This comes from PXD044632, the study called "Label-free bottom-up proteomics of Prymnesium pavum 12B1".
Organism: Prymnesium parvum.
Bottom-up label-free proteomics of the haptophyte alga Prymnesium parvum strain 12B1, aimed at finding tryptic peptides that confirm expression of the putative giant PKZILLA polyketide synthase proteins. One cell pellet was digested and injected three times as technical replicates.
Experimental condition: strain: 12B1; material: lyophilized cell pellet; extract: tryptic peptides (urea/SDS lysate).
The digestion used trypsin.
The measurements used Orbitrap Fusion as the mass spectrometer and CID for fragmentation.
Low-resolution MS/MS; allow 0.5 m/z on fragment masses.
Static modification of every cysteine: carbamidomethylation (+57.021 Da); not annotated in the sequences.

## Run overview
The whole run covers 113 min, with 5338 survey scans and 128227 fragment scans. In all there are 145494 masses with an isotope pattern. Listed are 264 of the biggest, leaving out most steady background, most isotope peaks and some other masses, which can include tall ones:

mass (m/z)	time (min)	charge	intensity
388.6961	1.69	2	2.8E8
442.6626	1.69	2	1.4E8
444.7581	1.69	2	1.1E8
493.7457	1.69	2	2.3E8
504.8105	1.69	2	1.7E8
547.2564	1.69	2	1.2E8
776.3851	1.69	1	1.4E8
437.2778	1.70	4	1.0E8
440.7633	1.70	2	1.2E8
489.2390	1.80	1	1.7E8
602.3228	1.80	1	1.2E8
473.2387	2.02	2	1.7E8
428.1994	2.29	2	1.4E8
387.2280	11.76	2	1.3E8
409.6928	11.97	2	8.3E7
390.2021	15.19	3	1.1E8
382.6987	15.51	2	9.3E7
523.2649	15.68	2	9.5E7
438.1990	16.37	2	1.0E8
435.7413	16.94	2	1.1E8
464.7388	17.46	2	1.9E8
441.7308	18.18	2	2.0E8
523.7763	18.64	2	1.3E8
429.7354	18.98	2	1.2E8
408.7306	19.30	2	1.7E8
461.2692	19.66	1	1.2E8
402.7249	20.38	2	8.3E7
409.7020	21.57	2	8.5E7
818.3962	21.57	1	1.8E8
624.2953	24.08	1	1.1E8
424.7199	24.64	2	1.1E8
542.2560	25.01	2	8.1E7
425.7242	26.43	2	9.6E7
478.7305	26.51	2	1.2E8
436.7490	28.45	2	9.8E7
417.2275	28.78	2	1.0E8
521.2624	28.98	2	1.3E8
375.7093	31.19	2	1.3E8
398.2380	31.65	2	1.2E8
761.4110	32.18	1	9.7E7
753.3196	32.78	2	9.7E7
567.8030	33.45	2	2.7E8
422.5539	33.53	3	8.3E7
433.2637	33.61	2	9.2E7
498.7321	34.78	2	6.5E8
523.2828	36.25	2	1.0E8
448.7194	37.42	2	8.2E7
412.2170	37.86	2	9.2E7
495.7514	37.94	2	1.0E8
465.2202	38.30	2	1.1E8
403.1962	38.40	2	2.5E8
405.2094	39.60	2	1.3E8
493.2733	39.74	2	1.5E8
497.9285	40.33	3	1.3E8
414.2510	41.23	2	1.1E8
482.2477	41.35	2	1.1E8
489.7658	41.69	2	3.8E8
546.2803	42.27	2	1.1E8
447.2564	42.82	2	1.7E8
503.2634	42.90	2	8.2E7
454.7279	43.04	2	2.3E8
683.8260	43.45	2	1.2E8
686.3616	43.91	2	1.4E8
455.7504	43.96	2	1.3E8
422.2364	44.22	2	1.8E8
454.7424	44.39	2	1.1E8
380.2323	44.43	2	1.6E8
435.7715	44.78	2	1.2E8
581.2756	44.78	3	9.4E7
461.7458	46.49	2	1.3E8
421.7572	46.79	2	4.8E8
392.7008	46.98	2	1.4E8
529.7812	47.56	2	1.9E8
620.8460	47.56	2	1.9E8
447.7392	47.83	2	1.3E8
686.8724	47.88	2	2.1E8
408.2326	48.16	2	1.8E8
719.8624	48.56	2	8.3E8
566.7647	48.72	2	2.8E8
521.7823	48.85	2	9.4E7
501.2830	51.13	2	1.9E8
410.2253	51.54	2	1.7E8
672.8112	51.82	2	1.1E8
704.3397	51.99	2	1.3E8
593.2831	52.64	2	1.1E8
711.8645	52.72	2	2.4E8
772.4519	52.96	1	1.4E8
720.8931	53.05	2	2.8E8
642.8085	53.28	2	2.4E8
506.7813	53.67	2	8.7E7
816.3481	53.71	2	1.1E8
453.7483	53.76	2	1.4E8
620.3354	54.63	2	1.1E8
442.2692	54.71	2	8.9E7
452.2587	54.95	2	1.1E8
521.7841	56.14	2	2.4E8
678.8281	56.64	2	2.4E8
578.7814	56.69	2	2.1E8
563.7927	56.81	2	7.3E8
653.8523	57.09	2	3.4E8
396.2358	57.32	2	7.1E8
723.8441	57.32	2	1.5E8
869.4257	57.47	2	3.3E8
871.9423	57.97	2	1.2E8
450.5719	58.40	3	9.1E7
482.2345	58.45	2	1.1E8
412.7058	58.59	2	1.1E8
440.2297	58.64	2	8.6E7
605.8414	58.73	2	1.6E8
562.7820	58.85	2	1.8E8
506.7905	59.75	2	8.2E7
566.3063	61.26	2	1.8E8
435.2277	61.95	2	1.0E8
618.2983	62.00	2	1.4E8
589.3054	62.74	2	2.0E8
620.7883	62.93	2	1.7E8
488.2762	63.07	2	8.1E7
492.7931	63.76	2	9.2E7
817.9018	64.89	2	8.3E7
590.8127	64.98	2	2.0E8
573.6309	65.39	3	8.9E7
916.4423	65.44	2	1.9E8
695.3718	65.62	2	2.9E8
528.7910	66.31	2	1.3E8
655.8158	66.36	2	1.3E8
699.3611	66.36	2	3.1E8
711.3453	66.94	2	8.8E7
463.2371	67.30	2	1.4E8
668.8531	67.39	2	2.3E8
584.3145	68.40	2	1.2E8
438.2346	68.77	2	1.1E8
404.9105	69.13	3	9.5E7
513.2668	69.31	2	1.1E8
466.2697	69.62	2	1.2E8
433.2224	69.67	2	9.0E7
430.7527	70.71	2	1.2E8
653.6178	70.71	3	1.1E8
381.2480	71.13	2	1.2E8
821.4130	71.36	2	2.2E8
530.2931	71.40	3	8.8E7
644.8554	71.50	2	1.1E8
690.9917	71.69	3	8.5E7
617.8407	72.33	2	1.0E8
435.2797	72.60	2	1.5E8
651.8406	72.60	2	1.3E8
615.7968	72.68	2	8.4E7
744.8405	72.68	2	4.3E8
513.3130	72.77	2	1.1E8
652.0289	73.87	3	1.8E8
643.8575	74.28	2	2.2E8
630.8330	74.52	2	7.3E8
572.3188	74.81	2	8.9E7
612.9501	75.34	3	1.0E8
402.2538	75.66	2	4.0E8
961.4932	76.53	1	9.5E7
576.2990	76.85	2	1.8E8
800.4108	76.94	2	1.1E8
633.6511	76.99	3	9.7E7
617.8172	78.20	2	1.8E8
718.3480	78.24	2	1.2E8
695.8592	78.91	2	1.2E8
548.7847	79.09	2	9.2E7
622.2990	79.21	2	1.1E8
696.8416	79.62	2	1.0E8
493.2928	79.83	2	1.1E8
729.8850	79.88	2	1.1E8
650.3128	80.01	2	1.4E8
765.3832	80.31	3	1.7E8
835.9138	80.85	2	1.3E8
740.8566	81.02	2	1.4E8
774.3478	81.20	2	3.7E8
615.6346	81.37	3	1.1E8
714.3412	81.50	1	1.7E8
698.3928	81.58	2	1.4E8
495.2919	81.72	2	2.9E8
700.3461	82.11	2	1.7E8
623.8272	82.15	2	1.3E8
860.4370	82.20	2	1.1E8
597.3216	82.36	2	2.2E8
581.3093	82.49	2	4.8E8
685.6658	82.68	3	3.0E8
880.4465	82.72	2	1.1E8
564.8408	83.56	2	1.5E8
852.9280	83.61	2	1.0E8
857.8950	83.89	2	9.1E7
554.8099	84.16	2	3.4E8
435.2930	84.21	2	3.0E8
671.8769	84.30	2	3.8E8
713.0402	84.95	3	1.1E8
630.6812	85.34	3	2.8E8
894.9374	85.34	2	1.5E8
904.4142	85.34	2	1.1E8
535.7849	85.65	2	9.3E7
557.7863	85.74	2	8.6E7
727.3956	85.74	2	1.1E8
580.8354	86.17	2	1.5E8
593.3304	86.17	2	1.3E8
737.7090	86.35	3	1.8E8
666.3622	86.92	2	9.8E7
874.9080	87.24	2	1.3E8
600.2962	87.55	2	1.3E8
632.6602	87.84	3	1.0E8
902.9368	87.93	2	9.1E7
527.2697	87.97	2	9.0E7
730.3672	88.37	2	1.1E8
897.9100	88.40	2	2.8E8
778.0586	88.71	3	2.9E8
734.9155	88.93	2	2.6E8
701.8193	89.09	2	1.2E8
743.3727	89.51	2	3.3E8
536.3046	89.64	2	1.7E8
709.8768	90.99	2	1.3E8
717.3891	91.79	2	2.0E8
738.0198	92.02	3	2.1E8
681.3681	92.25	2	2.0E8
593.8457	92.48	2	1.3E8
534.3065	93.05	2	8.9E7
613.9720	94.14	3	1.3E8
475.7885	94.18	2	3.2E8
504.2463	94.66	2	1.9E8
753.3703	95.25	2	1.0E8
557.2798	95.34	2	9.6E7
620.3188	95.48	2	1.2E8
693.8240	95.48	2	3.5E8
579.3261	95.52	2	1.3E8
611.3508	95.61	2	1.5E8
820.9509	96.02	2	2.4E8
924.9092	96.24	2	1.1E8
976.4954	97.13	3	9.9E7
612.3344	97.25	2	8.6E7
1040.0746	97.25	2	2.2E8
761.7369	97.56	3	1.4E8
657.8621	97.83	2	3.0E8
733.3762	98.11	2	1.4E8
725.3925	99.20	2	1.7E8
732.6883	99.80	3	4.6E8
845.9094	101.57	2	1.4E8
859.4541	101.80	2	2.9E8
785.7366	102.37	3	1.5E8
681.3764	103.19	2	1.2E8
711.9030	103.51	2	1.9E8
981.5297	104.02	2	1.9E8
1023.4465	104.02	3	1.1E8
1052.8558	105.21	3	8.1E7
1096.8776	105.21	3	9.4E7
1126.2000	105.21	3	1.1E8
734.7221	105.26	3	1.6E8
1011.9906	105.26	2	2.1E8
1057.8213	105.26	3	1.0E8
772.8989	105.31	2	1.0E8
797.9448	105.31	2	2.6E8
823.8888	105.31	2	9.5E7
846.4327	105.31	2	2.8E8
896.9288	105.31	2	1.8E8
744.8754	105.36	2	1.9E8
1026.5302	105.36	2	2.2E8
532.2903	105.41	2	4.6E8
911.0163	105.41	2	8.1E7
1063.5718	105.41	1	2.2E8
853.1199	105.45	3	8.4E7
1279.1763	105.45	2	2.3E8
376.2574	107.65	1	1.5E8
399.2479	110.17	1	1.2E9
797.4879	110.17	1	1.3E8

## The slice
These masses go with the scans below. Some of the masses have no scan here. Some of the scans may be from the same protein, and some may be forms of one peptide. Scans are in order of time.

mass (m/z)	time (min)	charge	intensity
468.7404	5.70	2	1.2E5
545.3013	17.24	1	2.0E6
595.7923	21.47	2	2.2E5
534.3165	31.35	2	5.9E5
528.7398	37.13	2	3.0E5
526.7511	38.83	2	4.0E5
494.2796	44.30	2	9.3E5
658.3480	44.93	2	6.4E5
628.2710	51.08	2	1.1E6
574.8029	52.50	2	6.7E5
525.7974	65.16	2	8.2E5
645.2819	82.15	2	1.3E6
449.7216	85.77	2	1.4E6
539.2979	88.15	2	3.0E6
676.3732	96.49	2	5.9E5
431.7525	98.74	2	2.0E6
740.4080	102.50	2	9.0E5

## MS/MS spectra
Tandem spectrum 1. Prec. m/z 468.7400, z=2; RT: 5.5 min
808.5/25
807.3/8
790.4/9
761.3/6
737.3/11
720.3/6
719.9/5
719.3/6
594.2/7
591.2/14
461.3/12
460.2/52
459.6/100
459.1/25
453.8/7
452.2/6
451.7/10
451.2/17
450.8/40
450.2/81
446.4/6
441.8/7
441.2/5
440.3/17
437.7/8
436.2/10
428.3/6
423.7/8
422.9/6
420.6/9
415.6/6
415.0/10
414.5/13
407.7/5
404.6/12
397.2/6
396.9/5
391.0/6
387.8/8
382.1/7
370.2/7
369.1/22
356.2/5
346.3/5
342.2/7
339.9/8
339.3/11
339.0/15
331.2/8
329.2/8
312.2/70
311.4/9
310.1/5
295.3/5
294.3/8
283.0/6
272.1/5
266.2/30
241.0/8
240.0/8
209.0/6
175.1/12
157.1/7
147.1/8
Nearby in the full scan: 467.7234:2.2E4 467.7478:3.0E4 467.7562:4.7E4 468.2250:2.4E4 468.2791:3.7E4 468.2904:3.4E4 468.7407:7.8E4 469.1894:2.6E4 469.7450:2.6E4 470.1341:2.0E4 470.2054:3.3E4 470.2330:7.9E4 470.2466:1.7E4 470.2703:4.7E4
Sequence: KAEFDQAK [85%]; something unlisted [15%]
From: RNA polymerase-associated protein CTR9 homolog (AB1Y20_005386, A0AB34J452)
Identified fragments: 459.6 = precursor-18(2+) | 312.2 = b3-17 | 808.5 = y7 | 369.1 = y6(2+) | 591.2 = b5 | 737.3 = y6 | 790.4 = b7 | 147.1 = y1 | 346.3 = y3

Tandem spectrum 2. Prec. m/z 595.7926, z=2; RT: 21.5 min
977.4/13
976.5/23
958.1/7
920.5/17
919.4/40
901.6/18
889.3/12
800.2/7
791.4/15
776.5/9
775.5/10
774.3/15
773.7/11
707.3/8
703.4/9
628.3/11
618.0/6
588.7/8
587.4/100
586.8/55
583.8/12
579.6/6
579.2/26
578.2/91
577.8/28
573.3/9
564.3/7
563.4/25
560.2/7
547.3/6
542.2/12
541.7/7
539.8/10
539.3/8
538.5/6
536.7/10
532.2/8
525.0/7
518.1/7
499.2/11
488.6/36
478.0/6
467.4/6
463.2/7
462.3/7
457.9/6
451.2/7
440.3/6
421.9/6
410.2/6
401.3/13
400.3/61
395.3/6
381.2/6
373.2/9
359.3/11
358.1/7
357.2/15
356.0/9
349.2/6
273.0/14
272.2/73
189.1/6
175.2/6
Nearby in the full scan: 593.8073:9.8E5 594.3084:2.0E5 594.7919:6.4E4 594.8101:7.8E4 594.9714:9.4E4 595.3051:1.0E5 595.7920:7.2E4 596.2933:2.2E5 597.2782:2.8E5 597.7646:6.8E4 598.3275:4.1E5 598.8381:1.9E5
Sequence: LTSNM(+15.99)EVQPR [99%]
From: EF-hand domain-containing protein (AB1Y20_016585, A0AB34IBS7)
Identified fragments: 272.2 = y2 | 400.3 = y3 | 586.8 = precursor-18(2+) | 919.4 = b8 | 488.6 = y8(2+) | 563.4 = b5 | 976.5 = y8 | 920.5 = b8 M+1 | 774.3 = b7-17 | 791.4 = b7 | 401.3 = y3 M+1 | 977.4 = y8 M+1 | 889.3 = y7 | 628.3 = y5 | 499.2 = y4 | 539.3 = y9(2+) | 564.3 = b5 M+1 | 175.2 = y1

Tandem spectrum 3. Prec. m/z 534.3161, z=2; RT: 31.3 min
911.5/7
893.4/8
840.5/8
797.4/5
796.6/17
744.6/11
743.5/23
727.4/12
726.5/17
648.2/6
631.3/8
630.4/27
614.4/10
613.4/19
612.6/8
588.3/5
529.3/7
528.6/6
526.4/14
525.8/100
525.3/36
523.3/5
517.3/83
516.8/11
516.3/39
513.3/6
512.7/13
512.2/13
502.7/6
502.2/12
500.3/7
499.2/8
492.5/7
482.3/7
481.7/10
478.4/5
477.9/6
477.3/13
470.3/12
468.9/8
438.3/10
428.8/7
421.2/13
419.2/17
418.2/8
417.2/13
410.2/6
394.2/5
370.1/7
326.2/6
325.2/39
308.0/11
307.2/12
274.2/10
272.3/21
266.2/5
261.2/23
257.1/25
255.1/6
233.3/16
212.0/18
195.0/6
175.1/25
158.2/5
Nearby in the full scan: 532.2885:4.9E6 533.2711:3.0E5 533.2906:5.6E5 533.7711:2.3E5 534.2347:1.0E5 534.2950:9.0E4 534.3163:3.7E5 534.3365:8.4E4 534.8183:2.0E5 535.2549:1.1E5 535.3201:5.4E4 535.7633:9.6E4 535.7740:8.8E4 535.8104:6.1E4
Sequence: NPLLTTRPR [95%]
From: EF-hand domain-containing protein (AB1Y20_016585, A0AB34IBS7)
Identified fragments: 525.8 = precursor-18(2+) | 325.2 = b3 | 630.4 = y5 | 175.1 = y1 | 743.5 = y6 | 272.3 = y2 | 613.4 = y5-17 | 212.0 = b2 | 796.6 = b7 | 421.2 = b4-17 | 477.3 = y8(2+) | 307.2 = b3-18 | 744.6 = y6 M+1 | 438.3 = b4 | 614.4 = y5-17 M+1 | 631.3 = y5 M+1 | 893.4 = b8 | 428.8 = y7(2+) | 529.3 = y4 | 195.0 = b2-17 | 255.1 = y2-17 | 797.4 = b7 M+1 | 158.2 = y1-17

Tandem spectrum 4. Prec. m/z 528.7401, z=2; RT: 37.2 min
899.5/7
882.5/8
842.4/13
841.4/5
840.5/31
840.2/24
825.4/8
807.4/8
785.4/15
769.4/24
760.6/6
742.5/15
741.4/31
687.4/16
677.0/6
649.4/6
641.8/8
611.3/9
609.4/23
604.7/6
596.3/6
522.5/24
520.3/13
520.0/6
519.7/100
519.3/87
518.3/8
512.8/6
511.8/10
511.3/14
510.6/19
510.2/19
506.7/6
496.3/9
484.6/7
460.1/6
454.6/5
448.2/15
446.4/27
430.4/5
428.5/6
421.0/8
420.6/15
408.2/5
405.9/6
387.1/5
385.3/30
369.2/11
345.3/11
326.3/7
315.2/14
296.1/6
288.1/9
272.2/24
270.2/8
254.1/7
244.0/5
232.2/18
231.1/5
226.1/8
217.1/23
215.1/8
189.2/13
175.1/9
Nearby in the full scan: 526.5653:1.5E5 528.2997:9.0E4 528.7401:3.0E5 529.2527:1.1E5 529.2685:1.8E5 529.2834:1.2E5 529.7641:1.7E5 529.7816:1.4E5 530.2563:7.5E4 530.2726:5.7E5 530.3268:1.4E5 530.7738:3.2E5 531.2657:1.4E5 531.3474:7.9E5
Sequence: SEACYTIGR [99%]
From: RNA polymerase-associated protein CTR9 homolog (AB1Y20_005386, A0AB34J452)
Identified fragments: 519.7 = precursor-18(2+) | 840.5 = y7 | 385.3 = y6(2+) | 446.4 = y4 | 769.4 = y6 | 609.4 = y5 | 217.1 = b2 | 232.2 = y2 | 448.2 = b4 | 189.2 = a2 | 345.3 = y3 | 175.1 = y1 | 611.3 = b5 | 288.1 = b3 | 807.4 = b7-18 | 421.0 = y7(2+) | 882.5 = b8 | 270.2 = b3-18 | 825.4 = b7 | 841.4 = y7 M+1

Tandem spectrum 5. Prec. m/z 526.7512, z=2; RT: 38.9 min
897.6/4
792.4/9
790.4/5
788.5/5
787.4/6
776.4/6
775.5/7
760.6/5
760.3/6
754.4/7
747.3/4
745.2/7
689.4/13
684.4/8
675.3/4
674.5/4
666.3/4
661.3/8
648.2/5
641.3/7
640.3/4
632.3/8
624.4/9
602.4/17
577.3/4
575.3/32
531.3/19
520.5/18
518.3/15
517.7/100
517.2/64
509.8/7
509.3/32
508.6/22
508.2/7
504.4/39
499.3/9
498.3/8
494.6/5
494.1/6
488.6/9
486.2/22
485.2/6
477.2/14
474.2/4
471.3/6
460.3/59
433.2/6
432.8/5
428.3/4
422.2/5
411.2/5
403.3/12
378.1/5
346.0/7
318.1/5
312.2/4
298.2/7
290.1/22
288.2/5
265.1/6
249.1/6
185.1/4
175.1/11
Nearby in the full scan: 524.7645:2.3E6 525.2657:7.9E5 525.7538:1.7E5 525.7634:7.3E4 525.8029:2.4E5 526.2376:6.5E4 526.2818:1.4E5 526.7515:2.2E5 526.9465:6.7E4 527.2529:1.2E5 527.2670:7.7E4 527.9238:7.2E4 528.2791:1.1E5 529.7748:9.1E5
Sequence: EYASAAGLDR [99%]
From: Cation-transporting ATPase (AB1Y20_008177, A0AB34ISX1)
Identified fragments: 517.7 = precursor-18(2+) | 460.3 = y4 | 575.3 = b6-18 | 290.1 = y2 | 531.3 = y5 | 602.4 = y6 | 689.4 = y7 | 403.3 = y3 | 175.1 = y1 | 632.3 = b7-18 | 433.2 = b4-18 | 760.3 = y8 | 265.1 = a2

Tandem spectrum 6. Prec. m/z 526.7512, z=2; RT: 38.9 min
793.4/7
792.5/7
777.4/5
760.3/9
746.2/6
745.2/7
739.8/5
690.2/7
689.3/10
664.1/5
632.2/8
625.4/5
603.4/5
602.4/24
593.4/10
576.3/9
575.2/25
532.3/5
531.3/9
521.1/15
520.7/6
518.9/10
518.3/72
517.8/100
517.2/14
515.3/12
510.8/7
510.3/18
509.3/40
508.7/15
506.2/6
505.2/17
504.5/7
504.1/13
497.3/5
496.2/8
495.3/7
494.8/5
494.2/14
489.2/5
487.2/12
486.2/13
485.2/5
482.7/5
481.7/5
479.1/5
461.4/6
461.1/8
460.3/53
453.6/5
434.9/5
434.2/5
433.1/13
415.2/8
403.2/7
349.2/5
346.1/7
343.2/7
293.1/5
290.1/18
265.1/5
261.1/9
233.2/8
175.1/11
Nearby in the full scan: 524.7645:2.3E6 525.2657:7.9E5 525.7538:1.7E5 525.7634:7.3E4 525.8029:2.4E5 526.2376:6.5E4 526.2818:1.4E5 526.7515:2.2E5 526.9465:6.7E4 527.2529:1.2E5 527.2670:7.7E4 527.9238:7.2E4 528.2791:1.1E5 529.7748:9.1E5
Same precursor as scan 5 and at about the same time. Recurring here: that scan's y1, y2, y3, y4, y5, y6, y7 and y8.
Sequence: EYASAAGLDR [99%]
From: Cation-transporting ATPase (AB1Y20_008177, A0AB34ISX1)
Identified fragments: 517.8 = precursor-18(2+) | 460.3 = y4 | 575.2 = b6-18 | 602.4 = y6 | 290.1 = y2 | 494.2 = a5 | 433.1 = b4-18 | 175.1 = y1 | 689.3 = y7 | 593.4 = b6 | 531.3 = y5 | 760.3 = y8 | 576.3 = b6-18 M+1 | 632.2 = b7-18 | 461.1 = y4 M+1 | 403.2 = y3 | 346.1 = b3-18 | 265.1 = a2 | 434.2 = b4-18 M+1 | 603.4 = y6 M+1 | 293.1 = b2

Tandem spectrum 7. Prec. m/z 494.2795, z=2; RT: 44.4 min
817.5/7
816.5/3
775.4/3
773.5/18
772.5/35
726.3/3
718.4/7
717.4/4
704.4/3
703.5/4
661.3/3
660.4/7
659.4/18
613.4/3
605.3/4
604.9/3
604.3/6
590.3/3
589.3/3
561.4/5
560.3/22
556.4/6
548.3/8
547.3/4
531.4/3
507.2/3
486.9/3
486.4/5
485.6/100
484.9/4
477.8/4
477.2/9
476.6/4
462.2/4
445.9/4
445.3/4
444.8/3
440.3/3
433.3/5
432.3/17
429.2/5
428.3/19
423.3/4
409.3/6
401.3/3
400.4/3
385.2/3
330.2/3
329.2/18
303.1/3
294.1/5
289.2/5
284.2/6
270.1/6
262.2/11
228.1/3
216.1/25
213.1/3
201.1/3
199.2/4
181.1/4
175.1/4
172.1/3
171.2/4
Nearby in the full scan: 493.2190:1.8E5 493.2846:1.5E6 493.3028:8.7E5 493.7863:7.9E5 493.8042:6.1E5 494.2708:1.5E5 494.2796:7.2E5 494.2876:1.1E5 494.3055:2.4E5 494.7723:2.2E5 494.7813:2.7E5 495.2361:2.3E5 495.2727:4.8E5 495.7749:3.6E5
Sequence: SQLVQGLSR [99%]
From: EF-hand domain-containing protein (AB1Y20_016585, A0AB34IBS7)
Identified fragments: 485.6 = precursor-18(2+) | 772.5 = y7 | 216.1 = b2 | 560.3 = y5 | 428.3 = b4 | 773.5 = y7 M+1 | 659.4 = y6 | 329.2 = b3 | 432.3 = y4 | 262.2 = y2 | 660.4 = y6 M+1 | 556.4 = b5 | 561.4 = y5 M+1 | 429.2 = b4 M+1 | 433.3 = y4 M+1 | 175.1 = y1 | 613.4 = b6 | 726.3 = b7

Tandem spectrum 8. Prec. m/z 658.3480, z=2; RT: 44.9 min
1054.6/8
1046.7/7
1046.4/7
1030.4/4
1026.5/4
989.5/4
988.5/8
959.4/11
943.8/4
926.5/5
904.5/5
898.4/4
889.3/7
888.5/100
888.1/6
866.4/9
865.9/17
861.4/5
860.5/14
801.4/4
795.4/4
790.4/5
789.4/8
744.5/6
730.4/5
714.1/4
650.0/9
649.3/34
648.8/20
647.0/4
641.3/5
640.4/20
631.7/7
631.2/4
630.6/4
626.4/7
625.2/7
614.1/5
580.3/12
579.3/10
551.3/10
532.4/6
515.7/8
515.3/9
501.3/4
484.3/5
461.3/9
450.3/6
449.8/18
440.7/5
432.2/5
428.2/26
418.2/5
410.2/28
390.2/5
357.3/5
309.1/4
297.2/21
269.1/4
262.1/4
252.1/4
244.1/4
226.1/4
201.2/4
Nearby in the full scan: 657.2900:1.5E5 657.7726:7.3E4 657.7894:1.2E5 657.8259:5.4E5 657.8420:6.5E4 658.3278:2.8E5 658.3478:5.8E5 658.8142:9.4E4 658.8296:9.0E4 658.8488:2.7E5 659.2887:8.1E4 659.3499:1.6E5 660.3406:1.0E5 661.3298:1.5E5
Sequence: GVISAPTSAAAGASR [99%]
From: Cation-transporting ATPase (AB1Y20_008177, A0AB34ISX1)
Identified fragments: 888.5 = y10 | 649.3 = precursor-18(2+) | 410.2 = b5-18 | 428.2 = b5 | 580.3 = y13(2+) | 959.4 = y11 | 461.3 = y5 | 515.3 = y6-17 | 1054.6 = b13 | 626.4 = b7 | 532.4 = y6 | 926.5 = b11 | 390.2 = y4 | 357.3 = b4 | 1026.5 = a13 | 244.1 = y2-18 | 262.1 = y2 | 252.1 = b3-18

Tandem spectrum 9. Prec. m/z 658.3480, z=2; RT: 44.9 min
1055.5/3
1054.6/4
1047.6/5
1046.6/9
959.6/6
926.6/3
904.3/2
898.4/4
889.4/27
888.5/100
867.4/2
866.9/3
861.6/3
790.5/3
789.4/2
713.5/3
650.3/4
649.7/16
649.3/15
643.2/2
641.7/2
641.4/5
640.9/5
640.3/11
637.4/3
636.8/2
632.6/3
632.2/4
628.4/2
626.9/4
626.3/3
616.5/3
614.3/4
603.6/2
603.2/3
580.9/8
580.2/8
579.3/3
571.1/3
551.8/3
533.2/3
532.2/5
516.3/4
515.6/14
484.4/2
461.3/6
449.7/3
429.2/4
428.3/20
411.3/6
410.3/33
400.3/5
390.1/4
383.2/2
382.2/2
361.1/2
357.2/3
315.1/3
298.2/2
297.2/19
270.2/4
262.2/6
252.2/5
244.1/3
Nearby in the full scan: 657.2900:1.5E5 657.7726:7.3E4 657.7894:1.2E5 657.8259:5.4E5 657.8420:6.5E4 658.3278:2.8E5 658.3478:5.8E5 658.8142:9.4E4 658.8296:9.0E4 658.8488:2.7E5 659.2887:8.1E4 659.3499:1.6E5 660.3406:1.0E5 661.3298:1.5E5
Same precursor as scan 8 and at about the same time. Recurring here: scan 8's b5, b7, b11, b13, y2, y5, y6 and y10.
Sequence: GVISAPTSAAAGASR [99%]
From: Cation-transporting ATPase (AB1Y20_008177, A0AB34ISX1)
Identified fragments: 888.5 = y10 | 410.3 = b5-18 | 889.4 = y10 M+1 | 428.3 = b5 | 649.3 = precursor-18(2+) | 1046.6 = y12 | 461.3 = y5 | 262.2 = y2 | 532.2 = y6 | 1047.6 = y12 M+1 | 252.2 = b3-18 | 400.3 = a5 | 270.2 = b3 | 429.2 = b5 M+1 | 1054.6 = b13 | 244.1 = y2-18 | 357.2 = b4 | 926.6 = b11 | 713.5 = b8 | 1055.5 = b13 M+1 | 626.3 = b7

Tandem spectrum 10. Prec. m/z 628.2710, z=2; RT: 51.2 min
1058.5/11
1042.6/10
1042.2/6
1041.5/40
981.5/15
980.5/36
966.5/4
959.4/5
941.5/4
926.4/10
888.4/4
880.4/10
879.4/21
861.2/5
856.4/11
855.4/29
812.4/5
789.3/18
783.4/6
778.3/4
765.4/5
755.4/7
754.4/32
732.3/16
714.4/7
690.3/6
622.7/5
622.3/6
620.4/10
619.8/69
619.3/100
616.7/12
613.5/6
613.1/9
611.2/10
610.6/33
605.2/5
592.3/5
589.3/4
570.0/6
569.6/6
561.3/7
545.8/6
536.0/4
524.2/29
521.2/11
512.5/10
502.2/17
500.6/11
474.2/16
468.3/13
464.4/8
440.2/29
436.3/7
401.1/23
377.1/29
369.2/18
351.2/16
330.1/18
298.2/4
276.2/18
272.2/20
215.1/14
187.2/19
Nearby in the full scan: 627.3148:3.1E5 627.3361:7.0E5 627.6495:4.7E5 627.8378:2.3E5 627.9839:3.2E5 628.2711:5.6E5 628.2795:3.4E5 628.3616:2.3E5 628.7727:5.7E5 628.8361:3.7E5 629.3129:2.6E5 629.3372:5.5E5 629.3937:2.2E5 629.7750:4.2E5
Sequence: DVDATETFSDR [99%]
From: EF-hand domain-containing protein (AB1Y20_016585, A0AB34IBS7)
Identified fragments: 619.3 = precursor-18(2+) | 1041.5 = y9 | 754.4 = y6 | 855.4 = y7 | 377.1 = y3 | 524.2 = y4 | 401.1 = b4 | 879.4 = b8 | 272.2 = y2-18 | 187.2 = a2 | 330.1 = b3 | 502.2 = b5 | 474.2 = a5 | 732.3 = b7 | 215.1 = b2 | 521.2 = y9(2+) | 856.4 = y7 M+1 | 926.4 = y8 | 880.4 = b8 M+1 | 755.4 = y6 M+1 | 714.4 = b7-18 | 966.5 = b9

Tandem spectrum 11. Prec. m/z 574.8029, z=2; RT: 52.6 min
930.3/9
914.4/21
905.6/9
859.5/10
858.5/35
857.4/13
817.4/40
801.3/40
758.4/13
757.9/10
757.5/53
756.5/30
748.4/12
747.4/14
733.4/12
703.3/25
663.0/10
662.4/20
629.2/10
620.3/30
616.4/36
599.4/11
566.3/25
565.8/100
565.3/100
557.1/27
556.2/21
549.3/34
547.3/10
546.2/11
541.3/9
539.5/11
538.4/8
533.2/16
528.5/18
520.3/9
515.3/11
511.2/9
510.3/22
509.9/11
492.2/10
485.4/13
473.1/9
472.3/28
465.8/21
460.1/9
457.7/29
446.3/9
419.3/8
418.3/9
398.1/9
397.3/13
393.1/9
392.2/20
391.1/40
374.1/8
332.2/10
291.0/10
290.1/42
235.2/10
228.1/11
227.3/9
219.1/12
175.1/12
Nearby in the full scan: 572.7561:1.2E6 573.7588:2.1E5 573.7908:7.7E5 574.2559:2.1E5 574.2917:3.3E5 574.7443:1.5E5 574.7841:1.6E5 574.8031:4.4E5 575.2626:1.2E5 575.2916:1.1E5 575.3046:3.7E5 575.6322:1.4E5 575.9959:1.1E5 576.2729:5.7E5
Sequence: AFLNSGSPTVR [99%]
From: RNA polymerase-associated protein CTR9 homolog (AB1Y20_005386, A0AB34J452)
Identified fragments: 565.8 = precursor-18(2+) | 817.4 = y8 | 616.4 = y6 | 472.3 = y4 | 703.3 = y7 | 465.8 = y9(2+) | 857.4 = b9-18 | 175.1 = y1 | 219.1 = b2 | 539.5 = y10(2+) | 515.3 = b5-18 | 332.2 = b3 | 418.3 = a4 | 446.3 = b4 | 473.1 = y4 M+1

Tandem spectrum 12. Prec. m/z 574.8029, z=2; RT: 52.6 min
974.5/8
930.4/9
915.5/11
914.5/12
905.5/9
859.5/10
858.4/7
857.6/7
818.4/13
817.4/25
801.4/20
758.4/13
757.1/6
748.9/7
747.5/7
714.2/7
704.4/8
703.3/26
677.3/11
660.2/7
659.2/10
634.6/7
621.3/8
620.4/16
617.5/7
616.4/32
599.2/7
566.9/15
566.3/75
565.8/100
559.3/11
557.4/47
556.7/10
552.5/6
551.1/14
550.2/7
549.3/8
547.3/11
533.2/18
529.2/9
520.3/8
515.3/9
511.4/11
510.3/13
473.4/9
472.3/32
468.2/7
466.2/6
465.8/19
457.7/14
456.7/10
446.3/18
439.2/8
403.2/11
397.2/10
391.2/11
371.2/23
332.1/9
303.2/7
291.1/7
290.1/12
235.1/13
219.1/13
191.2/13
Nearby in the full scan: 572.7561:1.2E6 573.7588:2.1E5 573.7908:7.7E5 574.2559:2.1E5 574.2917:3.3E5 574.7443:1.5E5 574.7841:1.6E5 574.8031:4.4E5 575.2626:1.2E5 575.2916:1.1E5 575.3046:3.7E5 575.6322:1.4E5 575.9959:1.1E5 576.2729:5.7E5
Same precursor as scan 11 and at about the same time. Recurring here: that scan's b2, b3, b4, y4, y6, y7, y8 and y9(2+).
Sequence: AFLNSGSPTVR [99%]
From: RNA polymerase-associated protein CTR9 homolog (AB1Y20_005386, A0AB34J452)
Identified fragments: 565.8 = precursor-18(2+) | 472.3 = y4 | 616.4 = y6 | 703.3 = y7 | 817.4 = y8 | 465.8 = y9(2+) | 446.3 = b4 | 533.2 = b5 | 818.4 = y8 M+1 | 191.2 = a2 | 219.1 = b2 | 677.3 = b7 | 559.3 = y5 | 659.2 = b7-18 | 515.3 = b5-18 | 473.4 = y4 M+1 | 930.4 = y9 | 332.1 = b3 | 974.5 = b10 | 704.4 = y7 M+1 | 617.5 = y6 M+1 | 858.4 = b9-17

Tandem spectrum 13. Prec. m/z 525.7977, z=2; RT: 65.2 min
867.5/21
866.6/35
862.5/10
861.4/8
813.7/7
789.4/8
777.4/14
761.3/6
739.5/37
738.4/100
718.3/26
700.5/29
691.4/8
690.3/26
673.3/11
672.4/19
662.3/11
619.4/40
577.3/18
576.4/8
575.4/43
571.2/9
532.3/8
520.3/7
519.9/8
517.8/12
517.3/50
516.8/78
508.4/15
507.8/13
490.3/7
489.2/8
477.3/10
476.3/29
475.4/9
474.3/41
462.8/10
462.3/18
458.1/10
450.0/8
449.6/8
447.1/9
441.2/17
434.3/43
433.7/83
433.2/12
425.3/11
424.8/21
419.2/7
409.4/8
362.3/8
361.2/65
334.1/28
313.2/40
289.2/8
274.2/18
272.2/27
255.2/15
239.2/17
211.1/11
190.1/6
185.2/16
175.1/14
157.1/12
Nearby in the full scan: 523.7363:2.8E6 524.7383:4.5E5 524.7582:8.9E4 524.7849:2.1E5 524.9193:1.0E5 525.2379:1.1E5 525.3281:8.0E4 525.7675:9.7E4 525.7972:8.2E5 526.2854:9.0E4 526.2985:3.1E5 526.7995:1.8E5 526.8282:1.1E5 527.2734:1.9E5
Sequence: ALQYTISVR [99%]
From: EF-hand domain-containing protein (AB1Y20_016585, A0AB34IBS7)
Identified fragments: 738.4 = y6 | 433.7 = y7(2+) | 516.8 = precursor-18(2+) | 361.2 = y3 | 575.4 = y5 | 474.3 = y4 | 313.2 = b3 | 739.5 = y6 M+1 | 866.6 = y7 | 476.3 = b4 | 690.3 = b6 | 867.5 = y7 M+1 | 672.4 = b6-18 | 274.2 = y2 | 577.3 = b5 | 185.2 = b2 | 175.1 = y1 | 777.4 = b7 | 157.1 = a2 or y1-18 | 673.3 = b6-18 M+1 | 477.3 = b4 M+1 | 475.4 = y4 M+1 | 691.4 = b6 M+1 | 362.3 = y3 M+1 | 576.4 = y5 M+1

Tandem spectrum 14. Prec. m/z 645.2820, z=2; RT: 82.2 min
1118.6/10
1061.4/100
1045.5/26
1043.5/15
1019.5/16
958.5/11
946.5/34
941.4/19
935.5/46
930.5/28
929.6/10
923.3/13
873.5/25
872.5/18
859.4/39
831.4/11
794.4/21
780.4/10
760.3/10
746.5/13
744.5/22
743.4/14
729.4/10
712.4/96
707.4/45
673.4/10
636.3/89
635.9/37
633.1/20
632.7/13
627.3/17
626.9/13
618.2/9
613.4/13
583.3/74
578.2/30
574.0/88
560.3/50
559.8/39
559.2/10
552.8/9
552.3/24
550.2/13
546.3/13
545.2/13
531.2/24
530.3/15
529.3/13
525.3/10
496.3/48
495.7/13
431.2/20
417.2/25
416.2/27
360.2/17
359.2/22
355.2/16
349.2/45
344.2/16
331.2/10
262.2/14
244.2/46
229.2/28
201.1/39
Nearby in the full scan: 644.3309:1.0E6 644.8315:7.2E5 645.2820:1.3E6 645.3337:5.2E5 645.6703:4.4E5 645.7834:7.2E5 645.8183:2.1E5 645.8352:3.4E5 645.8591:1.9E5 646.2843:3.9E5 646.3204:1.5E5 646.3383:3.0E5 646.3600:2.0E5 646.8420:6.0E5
Sequence: DIDSFESFSSR [99%]
From: EF-hand domain-containing protein (AB1Y20_016585, A0AB34IBS7)
Identified fragments: 1061.4 = y9 | 712.4 = y6 | 636.3 = precursor-18(2+) | 583.3 = y5 | 560.3 = b5-18 | 496.3 = y4 | 244.2 = y2-18 | 707.4 = b6 | 349.2 = y3 | 859.4 = y7 | 201.1 = a2 | 946.5 = y8 | 578.2 = b5 | 229.2 = b2 | 531.2 = y9(2+) | 794.4 = b7 | 431.2 = b4 | 941.4 = b8 | 344.2 = b3 | 1043.5 = y9-18 | 262.2 = y2 | 331.2 = y3-18

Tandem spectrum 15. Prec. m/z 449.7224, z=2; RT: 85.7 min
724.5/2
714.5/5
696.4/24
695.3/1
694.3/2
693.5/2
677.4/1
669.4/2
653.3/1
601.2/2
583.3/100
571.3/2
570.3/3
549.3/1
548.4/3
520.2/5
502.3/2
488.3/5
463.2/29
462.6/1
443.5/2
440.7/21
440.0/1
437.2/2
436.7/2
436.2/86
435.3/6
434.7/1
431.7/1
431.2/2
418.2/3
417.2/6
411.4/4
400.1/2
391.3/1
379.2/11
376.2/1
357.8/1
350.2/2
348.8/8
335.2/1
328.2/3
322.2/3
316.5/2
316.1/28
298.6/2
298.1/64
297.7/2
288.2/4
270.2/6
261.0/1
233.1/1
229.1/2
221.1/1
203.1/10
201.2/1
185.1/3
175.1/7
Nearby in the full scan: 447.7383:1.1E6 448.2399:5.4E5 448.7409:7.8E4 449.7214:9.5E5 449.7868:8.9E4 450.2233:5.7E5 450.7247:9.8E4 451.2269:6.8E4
Sequence: DSLFGGFR [99%]
From: EF-hand domain-containing protein (AB1Y20_016585, A0AB34IBS7)
Identified fragments: 583.3 = y5 | 436.2 = y4 | 298.1 = b3-18 | 463.2 = b4 | 316.1 = b3 | 696.4 = y6 | 440.7 = precursor-18(2+) | 379.2 = y3 | 203.1 = b2 | 348.8 = y6(2+) | 435.3 = a4 | 520.2 = b5 | 288.2 = a3 | 185.1 = b2-18 | 322.2 = y2 | 502.3 = b5-18

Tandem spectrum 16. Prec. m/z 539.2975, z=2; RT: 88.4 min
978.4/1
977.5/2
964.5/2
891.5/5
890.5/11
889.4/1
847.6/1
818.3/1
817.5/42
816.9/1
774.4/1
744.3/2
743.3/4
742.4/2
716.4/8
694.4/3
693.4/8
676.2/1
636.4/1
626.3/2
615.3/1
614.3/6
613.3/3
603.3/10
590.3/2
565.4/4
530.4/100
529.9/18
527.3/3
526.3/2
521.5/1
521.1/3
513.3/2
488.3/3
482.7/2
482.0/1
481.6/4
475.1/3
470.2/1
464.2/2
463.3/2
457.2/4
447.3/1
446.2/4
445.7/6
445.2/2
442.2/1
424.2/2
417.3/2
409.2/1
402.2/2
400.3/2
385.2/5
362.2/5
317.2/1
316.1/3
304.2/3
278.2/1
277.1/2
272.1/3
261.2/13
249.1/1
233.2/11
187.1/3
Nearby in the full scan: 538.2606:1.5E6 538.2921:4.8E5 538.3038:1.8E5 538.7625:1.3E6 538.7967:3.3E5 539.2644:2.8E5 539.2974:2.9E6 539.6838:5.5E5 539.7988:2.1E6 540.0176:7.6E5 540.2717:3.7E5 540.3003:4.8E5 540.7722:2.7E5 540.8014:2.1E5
Sequence: IFTIDALER [99%]
From: EF-hand domain-containing protein (AB1Y20_016585, A0AB34IBS7)
Identified fragments: 530.4 = precursor-18(2+) | 817.5 = y7 | 261.2 = b2 | 233.2 = a2 | 603.3 = y5 | 716.4 = y6 | 362.2 = b3 | 457.2 = b4-18 | 304.2 = y2 | 488.3 = y4 | 417.3 = y3 | 964.5 = y8 | 818.3 = y7 M+1

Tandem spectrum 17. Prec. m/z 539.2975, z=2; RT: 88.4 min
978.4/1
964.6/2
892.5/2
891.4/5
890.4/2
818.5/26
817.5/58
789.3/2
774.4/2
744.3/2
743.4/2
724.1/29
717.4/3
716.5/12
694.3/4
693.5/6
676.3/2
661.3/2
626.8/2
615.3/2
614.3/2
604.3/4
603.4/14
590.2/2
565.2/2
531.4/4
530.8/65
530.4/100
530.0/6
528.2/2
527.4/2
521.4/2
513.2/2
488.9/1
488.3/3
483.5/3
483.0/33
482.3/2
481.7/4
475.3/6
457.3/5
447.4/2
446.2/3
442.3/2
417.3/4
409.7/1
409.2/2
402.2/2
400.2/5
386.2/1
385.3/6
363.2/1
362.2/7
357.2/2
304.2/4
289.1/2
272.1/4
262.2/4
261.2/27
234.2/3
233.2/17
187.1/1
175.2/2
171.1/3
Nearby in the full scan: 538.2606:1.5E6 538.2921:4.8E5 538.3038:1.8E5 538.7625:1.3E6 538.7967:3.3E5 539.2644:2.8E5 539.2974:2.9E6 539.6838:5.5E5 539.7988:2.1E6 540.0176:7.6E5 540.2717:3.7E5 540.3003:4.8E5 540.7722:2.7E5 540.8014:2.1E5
The same precursor as scan 16 and at about the same time. Recurring here: scan 16's b3, y2, y3, y4, y5, y6, y7 and y8.
Sequence: IFTIDALER [99%]
From: EF-hand domain-containing protein (AB1Y20_016585, A0AB34IBS7)
Identified fragments: 530.4 = precursor-18(2+) | 817.5 = y7 | 483.0 = y8(2+) | 261.2 = b2 | 818.5 = y7 M+1 | 233.2 = a2 | 603.4 = y5 | 716.5 = y6 | 362.2 = b3 | 475.3 = b4 | 457.3 = b4-18 | 604.3 = y5 M+1 | 304.2 = y2 | 417.3 = y3 | 488.3 = y4 | 717.4 = y6 M+1 | 964.6 = y8 | 590.2 = b5 | 175.2 = y1 | 363.2 = b3 M+1

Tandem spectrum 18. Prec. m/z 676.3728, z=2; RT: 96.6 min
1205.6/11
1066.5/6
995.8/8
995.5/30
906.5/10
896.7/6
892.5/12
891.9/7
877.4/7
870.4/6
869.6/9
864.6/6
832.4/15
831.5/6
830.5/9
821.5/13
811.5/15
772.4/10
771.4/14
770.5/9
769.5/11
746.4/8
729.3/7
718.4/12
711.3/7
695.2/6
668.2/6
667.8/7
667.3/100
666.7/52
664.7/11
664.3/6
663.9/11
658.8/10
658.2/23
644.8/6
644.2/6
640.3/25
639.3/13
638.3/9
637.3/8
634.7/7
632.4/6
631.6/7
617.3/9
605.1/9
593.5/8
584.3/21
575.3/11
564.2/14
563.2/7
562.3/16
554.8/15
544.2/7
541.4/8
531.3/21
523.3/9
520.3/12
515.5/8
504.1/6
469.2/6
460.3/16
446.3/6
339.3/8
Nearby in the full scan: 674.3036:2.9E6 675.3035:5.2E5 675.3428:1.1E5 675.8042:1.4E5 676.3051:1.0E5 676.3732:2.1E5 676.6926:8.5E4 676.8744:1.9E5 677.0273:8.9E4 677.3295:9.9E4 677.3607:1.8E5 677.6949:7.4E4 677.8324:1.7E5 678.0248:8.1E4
Sequence: ALTAYETAASLLK [99%]
From: RNA polymerase-associated protein CTR9 homolog (AB1Y20_005386, A0AB34J452)
Identified fragments: 667.3 = precursor-18(2+) | 995.5 = y9 | 531.3 = y5 | 584.3 = y6-18 or y11(2+) | 460.3 = y4 | 832.4 = y8 | 821.5 = b8 | 892.5 = b9 | 520.3 = b5 | 1205.6 = b12 | 339.3 = b4-18 | 1066.5 = y10

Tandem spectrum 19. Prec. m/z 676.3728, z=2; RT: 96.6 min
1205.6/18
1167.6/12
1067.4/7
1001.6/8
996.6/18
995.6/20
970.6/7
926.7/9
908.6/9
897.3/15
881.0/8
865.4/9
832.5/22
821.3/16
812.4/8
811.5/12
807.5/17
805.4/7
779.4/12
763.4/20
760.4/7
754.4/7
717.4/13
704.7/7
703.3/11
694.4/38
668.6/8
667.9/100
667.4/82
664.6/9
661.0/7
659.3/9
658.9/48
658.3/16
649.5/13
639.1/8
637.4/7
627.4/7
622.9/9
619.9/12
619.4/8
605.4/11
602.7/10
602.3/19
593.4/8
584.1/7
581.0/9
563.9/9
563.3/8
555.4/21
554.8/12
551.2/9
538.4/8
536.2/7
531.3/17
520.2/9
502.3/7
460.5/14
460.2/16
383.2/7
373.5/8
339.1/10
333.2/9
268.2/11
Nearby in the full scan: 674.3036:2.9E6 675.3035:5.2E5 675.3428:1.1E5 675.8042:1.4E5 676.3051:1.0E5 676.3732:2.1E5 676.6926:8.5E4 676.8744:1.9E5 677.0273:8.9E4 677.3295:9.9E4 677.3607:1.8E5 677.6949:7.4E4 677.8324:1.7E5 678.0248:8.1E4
Same precursor as scan 18 and at about the same time. Shared peaks include that scan's b5, b8, b12, y4, y5, y8 and y9.
Sequence: ALTAYETAASLLK [99%]
From: RNA polymerase-associated protein CTR9 homolog (AB1Y20_005386, A0AB34J452)
Identified fragments: 667.4 = precursor-18(2+) | 832.5 = y8 | 995.6 = y9 | 602.3 = y6 | 1205.6 = b12 | 531.3 = y5 | 460.2 = y4 | 821.3 = b8 | 649.5 = b6 | 1167.6 = y11 | 268.2 = b3-18 | 703.3 = y7 | 339.1 = b4-18 | 520.2 = b5 | 373.5 = y3 | 502.3 = b5-18

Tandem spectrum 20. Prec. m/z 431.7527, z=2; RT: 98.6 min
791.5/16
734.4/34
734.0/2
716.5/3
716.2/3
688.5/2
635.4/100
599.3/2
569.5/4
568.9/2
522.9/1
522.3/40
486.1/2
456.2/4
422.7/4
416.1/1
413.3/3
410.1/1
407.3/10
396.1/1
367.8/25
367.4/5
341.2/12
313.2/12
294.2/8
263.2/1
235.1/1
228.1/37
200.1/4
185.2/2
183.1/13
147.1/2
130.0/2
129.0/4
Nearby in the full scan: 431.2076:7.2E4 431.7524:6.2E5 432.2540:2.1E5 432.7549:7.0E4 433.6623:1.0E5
Sequence: AGVLDLFK [99%]
From: EF-hand domain-containing protein (AB1Y20_016585, A0AB34IBS7)
Identified fragments: 635.4 = y5 | 522.3 = y4 | 228.1 = b3 | 734.4 = y6 | 367.8 = y6(2+) | 791.5 = y7 | 313.2 = a4 | 341.2 = b4 | 407.3 = y3 | 294.2 = y2 | 422.7 = precursor-18(2+) | 129.0 = b2 | 200.1 = a3 | 569.5 = b6 | 456.2 = b5 | 147.1 = y1

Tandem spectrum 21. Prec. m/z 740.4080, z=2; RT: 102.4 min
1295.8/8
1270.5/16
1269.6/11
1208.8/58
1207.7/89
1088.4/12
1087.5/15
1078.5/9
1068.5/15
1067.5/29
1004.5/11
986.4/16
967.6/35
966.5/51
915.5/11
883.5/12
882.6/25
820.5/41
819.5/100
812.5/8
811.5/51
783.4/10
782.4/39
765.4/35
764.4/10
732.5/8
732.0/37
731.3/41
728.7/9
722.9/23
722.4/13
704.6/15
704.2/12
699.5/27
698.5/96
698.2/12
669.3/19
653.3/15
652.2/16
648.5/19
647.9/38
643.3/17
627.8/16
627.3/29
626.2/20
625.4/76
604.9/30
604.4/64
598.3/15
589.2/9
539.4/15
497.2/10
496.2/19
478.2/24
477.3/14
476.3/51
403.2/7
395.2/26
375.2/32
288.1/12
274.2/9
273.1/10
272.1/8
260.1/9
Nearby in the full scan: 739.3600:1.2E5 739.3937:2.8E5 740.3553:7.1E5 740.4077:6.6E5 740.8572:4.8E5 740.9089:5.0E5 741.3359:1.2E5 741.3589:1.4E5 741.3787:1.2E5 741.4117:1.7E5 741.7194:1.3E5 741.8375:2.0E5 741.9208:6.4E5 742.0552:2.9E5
Sequence: NASPDLALPELLAR [90%]
From: EF-hand domain-containing protein (AB1Y20_016585, A0AB34IBS7)
Identified fragments: 698.5 = y6 | 1207.7 = y11 | 604.4 = y11(2+) | 1208.8 = y11 M+1 | 811.5 = y7 | 731.3 = precursor-18(2+) | 782.4 = b8 | 647.9 = y12(2+) | 765.4 = b8-17 | 699.5 = y6 M+1 | 882.6 = y8 | 669.3 = b7 | 652.2 = b7-17 | 598.3 = b6 | 883.5 = y8 M+1 | 764.4 = b8-18 | 273.1 = b3 | 783.4 = b8 M+1 | 812.5 = y7 M+1

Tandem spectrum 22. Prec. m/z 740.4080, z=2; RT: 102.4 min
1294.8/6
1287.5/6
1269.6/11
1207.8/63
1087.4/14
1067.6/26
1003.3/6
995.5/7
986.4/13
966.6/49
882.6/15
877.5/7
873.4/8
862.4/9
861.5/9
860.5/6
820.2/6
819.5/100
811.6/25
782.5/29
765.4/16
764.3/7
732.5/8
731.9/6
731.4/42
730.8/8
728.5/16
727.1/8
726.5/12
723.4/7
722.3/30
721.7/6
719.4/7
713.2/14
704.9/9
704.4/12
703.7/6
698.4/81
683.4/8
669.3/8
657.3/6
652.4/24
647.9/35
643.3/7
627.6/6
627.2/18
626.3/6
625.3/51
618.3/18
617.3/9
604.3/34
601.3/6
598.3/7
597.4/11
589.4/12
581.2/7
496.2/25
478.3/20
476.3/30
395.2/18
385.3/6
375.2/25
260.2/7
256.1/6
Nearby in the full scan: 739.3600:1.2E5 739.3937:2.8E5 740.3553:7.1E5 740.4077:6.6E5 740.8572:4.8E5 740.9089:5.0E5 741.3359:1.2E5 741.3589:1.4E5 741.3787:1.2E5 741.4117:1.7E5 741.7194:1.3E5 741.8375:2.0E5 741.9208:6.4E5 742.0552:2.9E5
The same precursor as scan 21 and at about the same time. The peaks in common include scan 21's b7, b8, y6, y7, y8, y11, y11(2+) and y12(2+).
Sequence: NASPDLALPELLAR [99%]
From: EF-hand domain-containing protein (AB1Y20_016585, A0AB34IBS7)
Identified fragments: 698.4 = y6 | 1207.8 = y11 | 731.4 = precursor-18(2+) | 647.9 = y12(2+) | 604.3 = y11(2+) | 782.5 = b8 | 811.6 = y7 | 652.4 = b7-17 | 765.4 = b8-17 | 882.6 = y8 | 861.5 = b9-18 | 683.4 = y13(2+) | 669.3 = b7 | 581.2 = b6-17 | 1294.8 = y12 | 601.3 = y5 | 256.1 = b3-17

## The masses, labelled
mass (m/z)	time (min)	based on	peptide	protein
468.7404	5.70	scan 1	KAEFDQAK	RNA polymerase-associated protein CTR9 homolog (A0AB34J452)
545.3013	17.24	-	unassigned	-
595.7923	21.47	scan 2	LTSNM(+15.99)EVQPR	EF-hand domain-containing protein (A0AB34IBS7)
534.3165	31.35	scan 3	NPLLTTRPR	EF-hand domain-containing protein (A0AB34IBS7)
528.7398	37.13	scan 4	SEACYTIGR	RNA polymerase-associated protein CTR9 homolog (A0AB34J452)
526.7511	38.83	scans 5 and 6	EYASAAGLDR	Cation-transporting ATPase (A0AB34ISX1)
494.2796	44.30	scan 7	SQLVQGLSR	EF-hand domain-containing protein (A0AB34IBS7)
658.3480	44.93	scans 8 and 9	GVISAPTSAAAGASR	Cation-transporting ATPase (A0AB34ISX1)
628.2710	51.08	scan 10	DVDATETFSDR	EF-hand domain-containing protein (A0AB34IBS7)
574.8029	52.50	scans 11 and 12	AFLNSGSPTVR	RNA polymerase-associated protein CTR9 homolog (A0AB34J452)
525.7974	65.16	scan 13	ALQYTISVR	EF-hand domain-containing protein (A0AB34IBS7)
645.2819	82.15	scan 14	DIDSFESFSSR	EF-hand domain-containing protein (A0AB34IBS7)
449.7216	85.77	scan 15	DSLFGGFR	EF-hand domain-containing protein (A0AB34IBS7)
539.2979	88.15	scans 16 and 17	IFTIDALER	EF-hand domain-containing protein (A0AB34IBS7)
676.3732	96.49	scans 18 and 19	ALTAYETAASLLK	RNA polymerase-associated protein CTR9 homolog (A0AB34J452)
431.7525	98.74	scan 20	AGVLDLFK	EF-hand domain-containing protein (A0AB34IBS7)
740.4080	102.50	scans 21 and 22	NASPDLALPELLAR	EF-hand domain-containing protein (A0AB34IBS7)

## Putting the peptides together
- Scans 1, 4, 11, 12, 18 and 19: 4 peptides of RNA polymerase-associated protein CTR9 homolog (AB1Y20_005386, A0AB34J452). These scans cover residues 123-130, 307-326 and 440-452 of its 1133 residues.
- Scans 2, 3, 7, 10, 13, 14, 15, 16, 17, 20, 21 and 22: 10 peptides of EF-hand domain-containing protein (AB1Y20_016585, A0AB34IBS7). These scans cover residues 384-392, 491-501, 552-565, 645-653, 779-786, 833-841, 914-923, 987-995, 1028-1038 and 1045-1052 of its 1065 residues.
- Scans 5, 6, 8 and 9: 2 peptides of Cation-transporting ATPase (AB1Y20_008177, A0AB34ISX1). These scans cover residues 464-473 and 824-838 of its 1708 residues.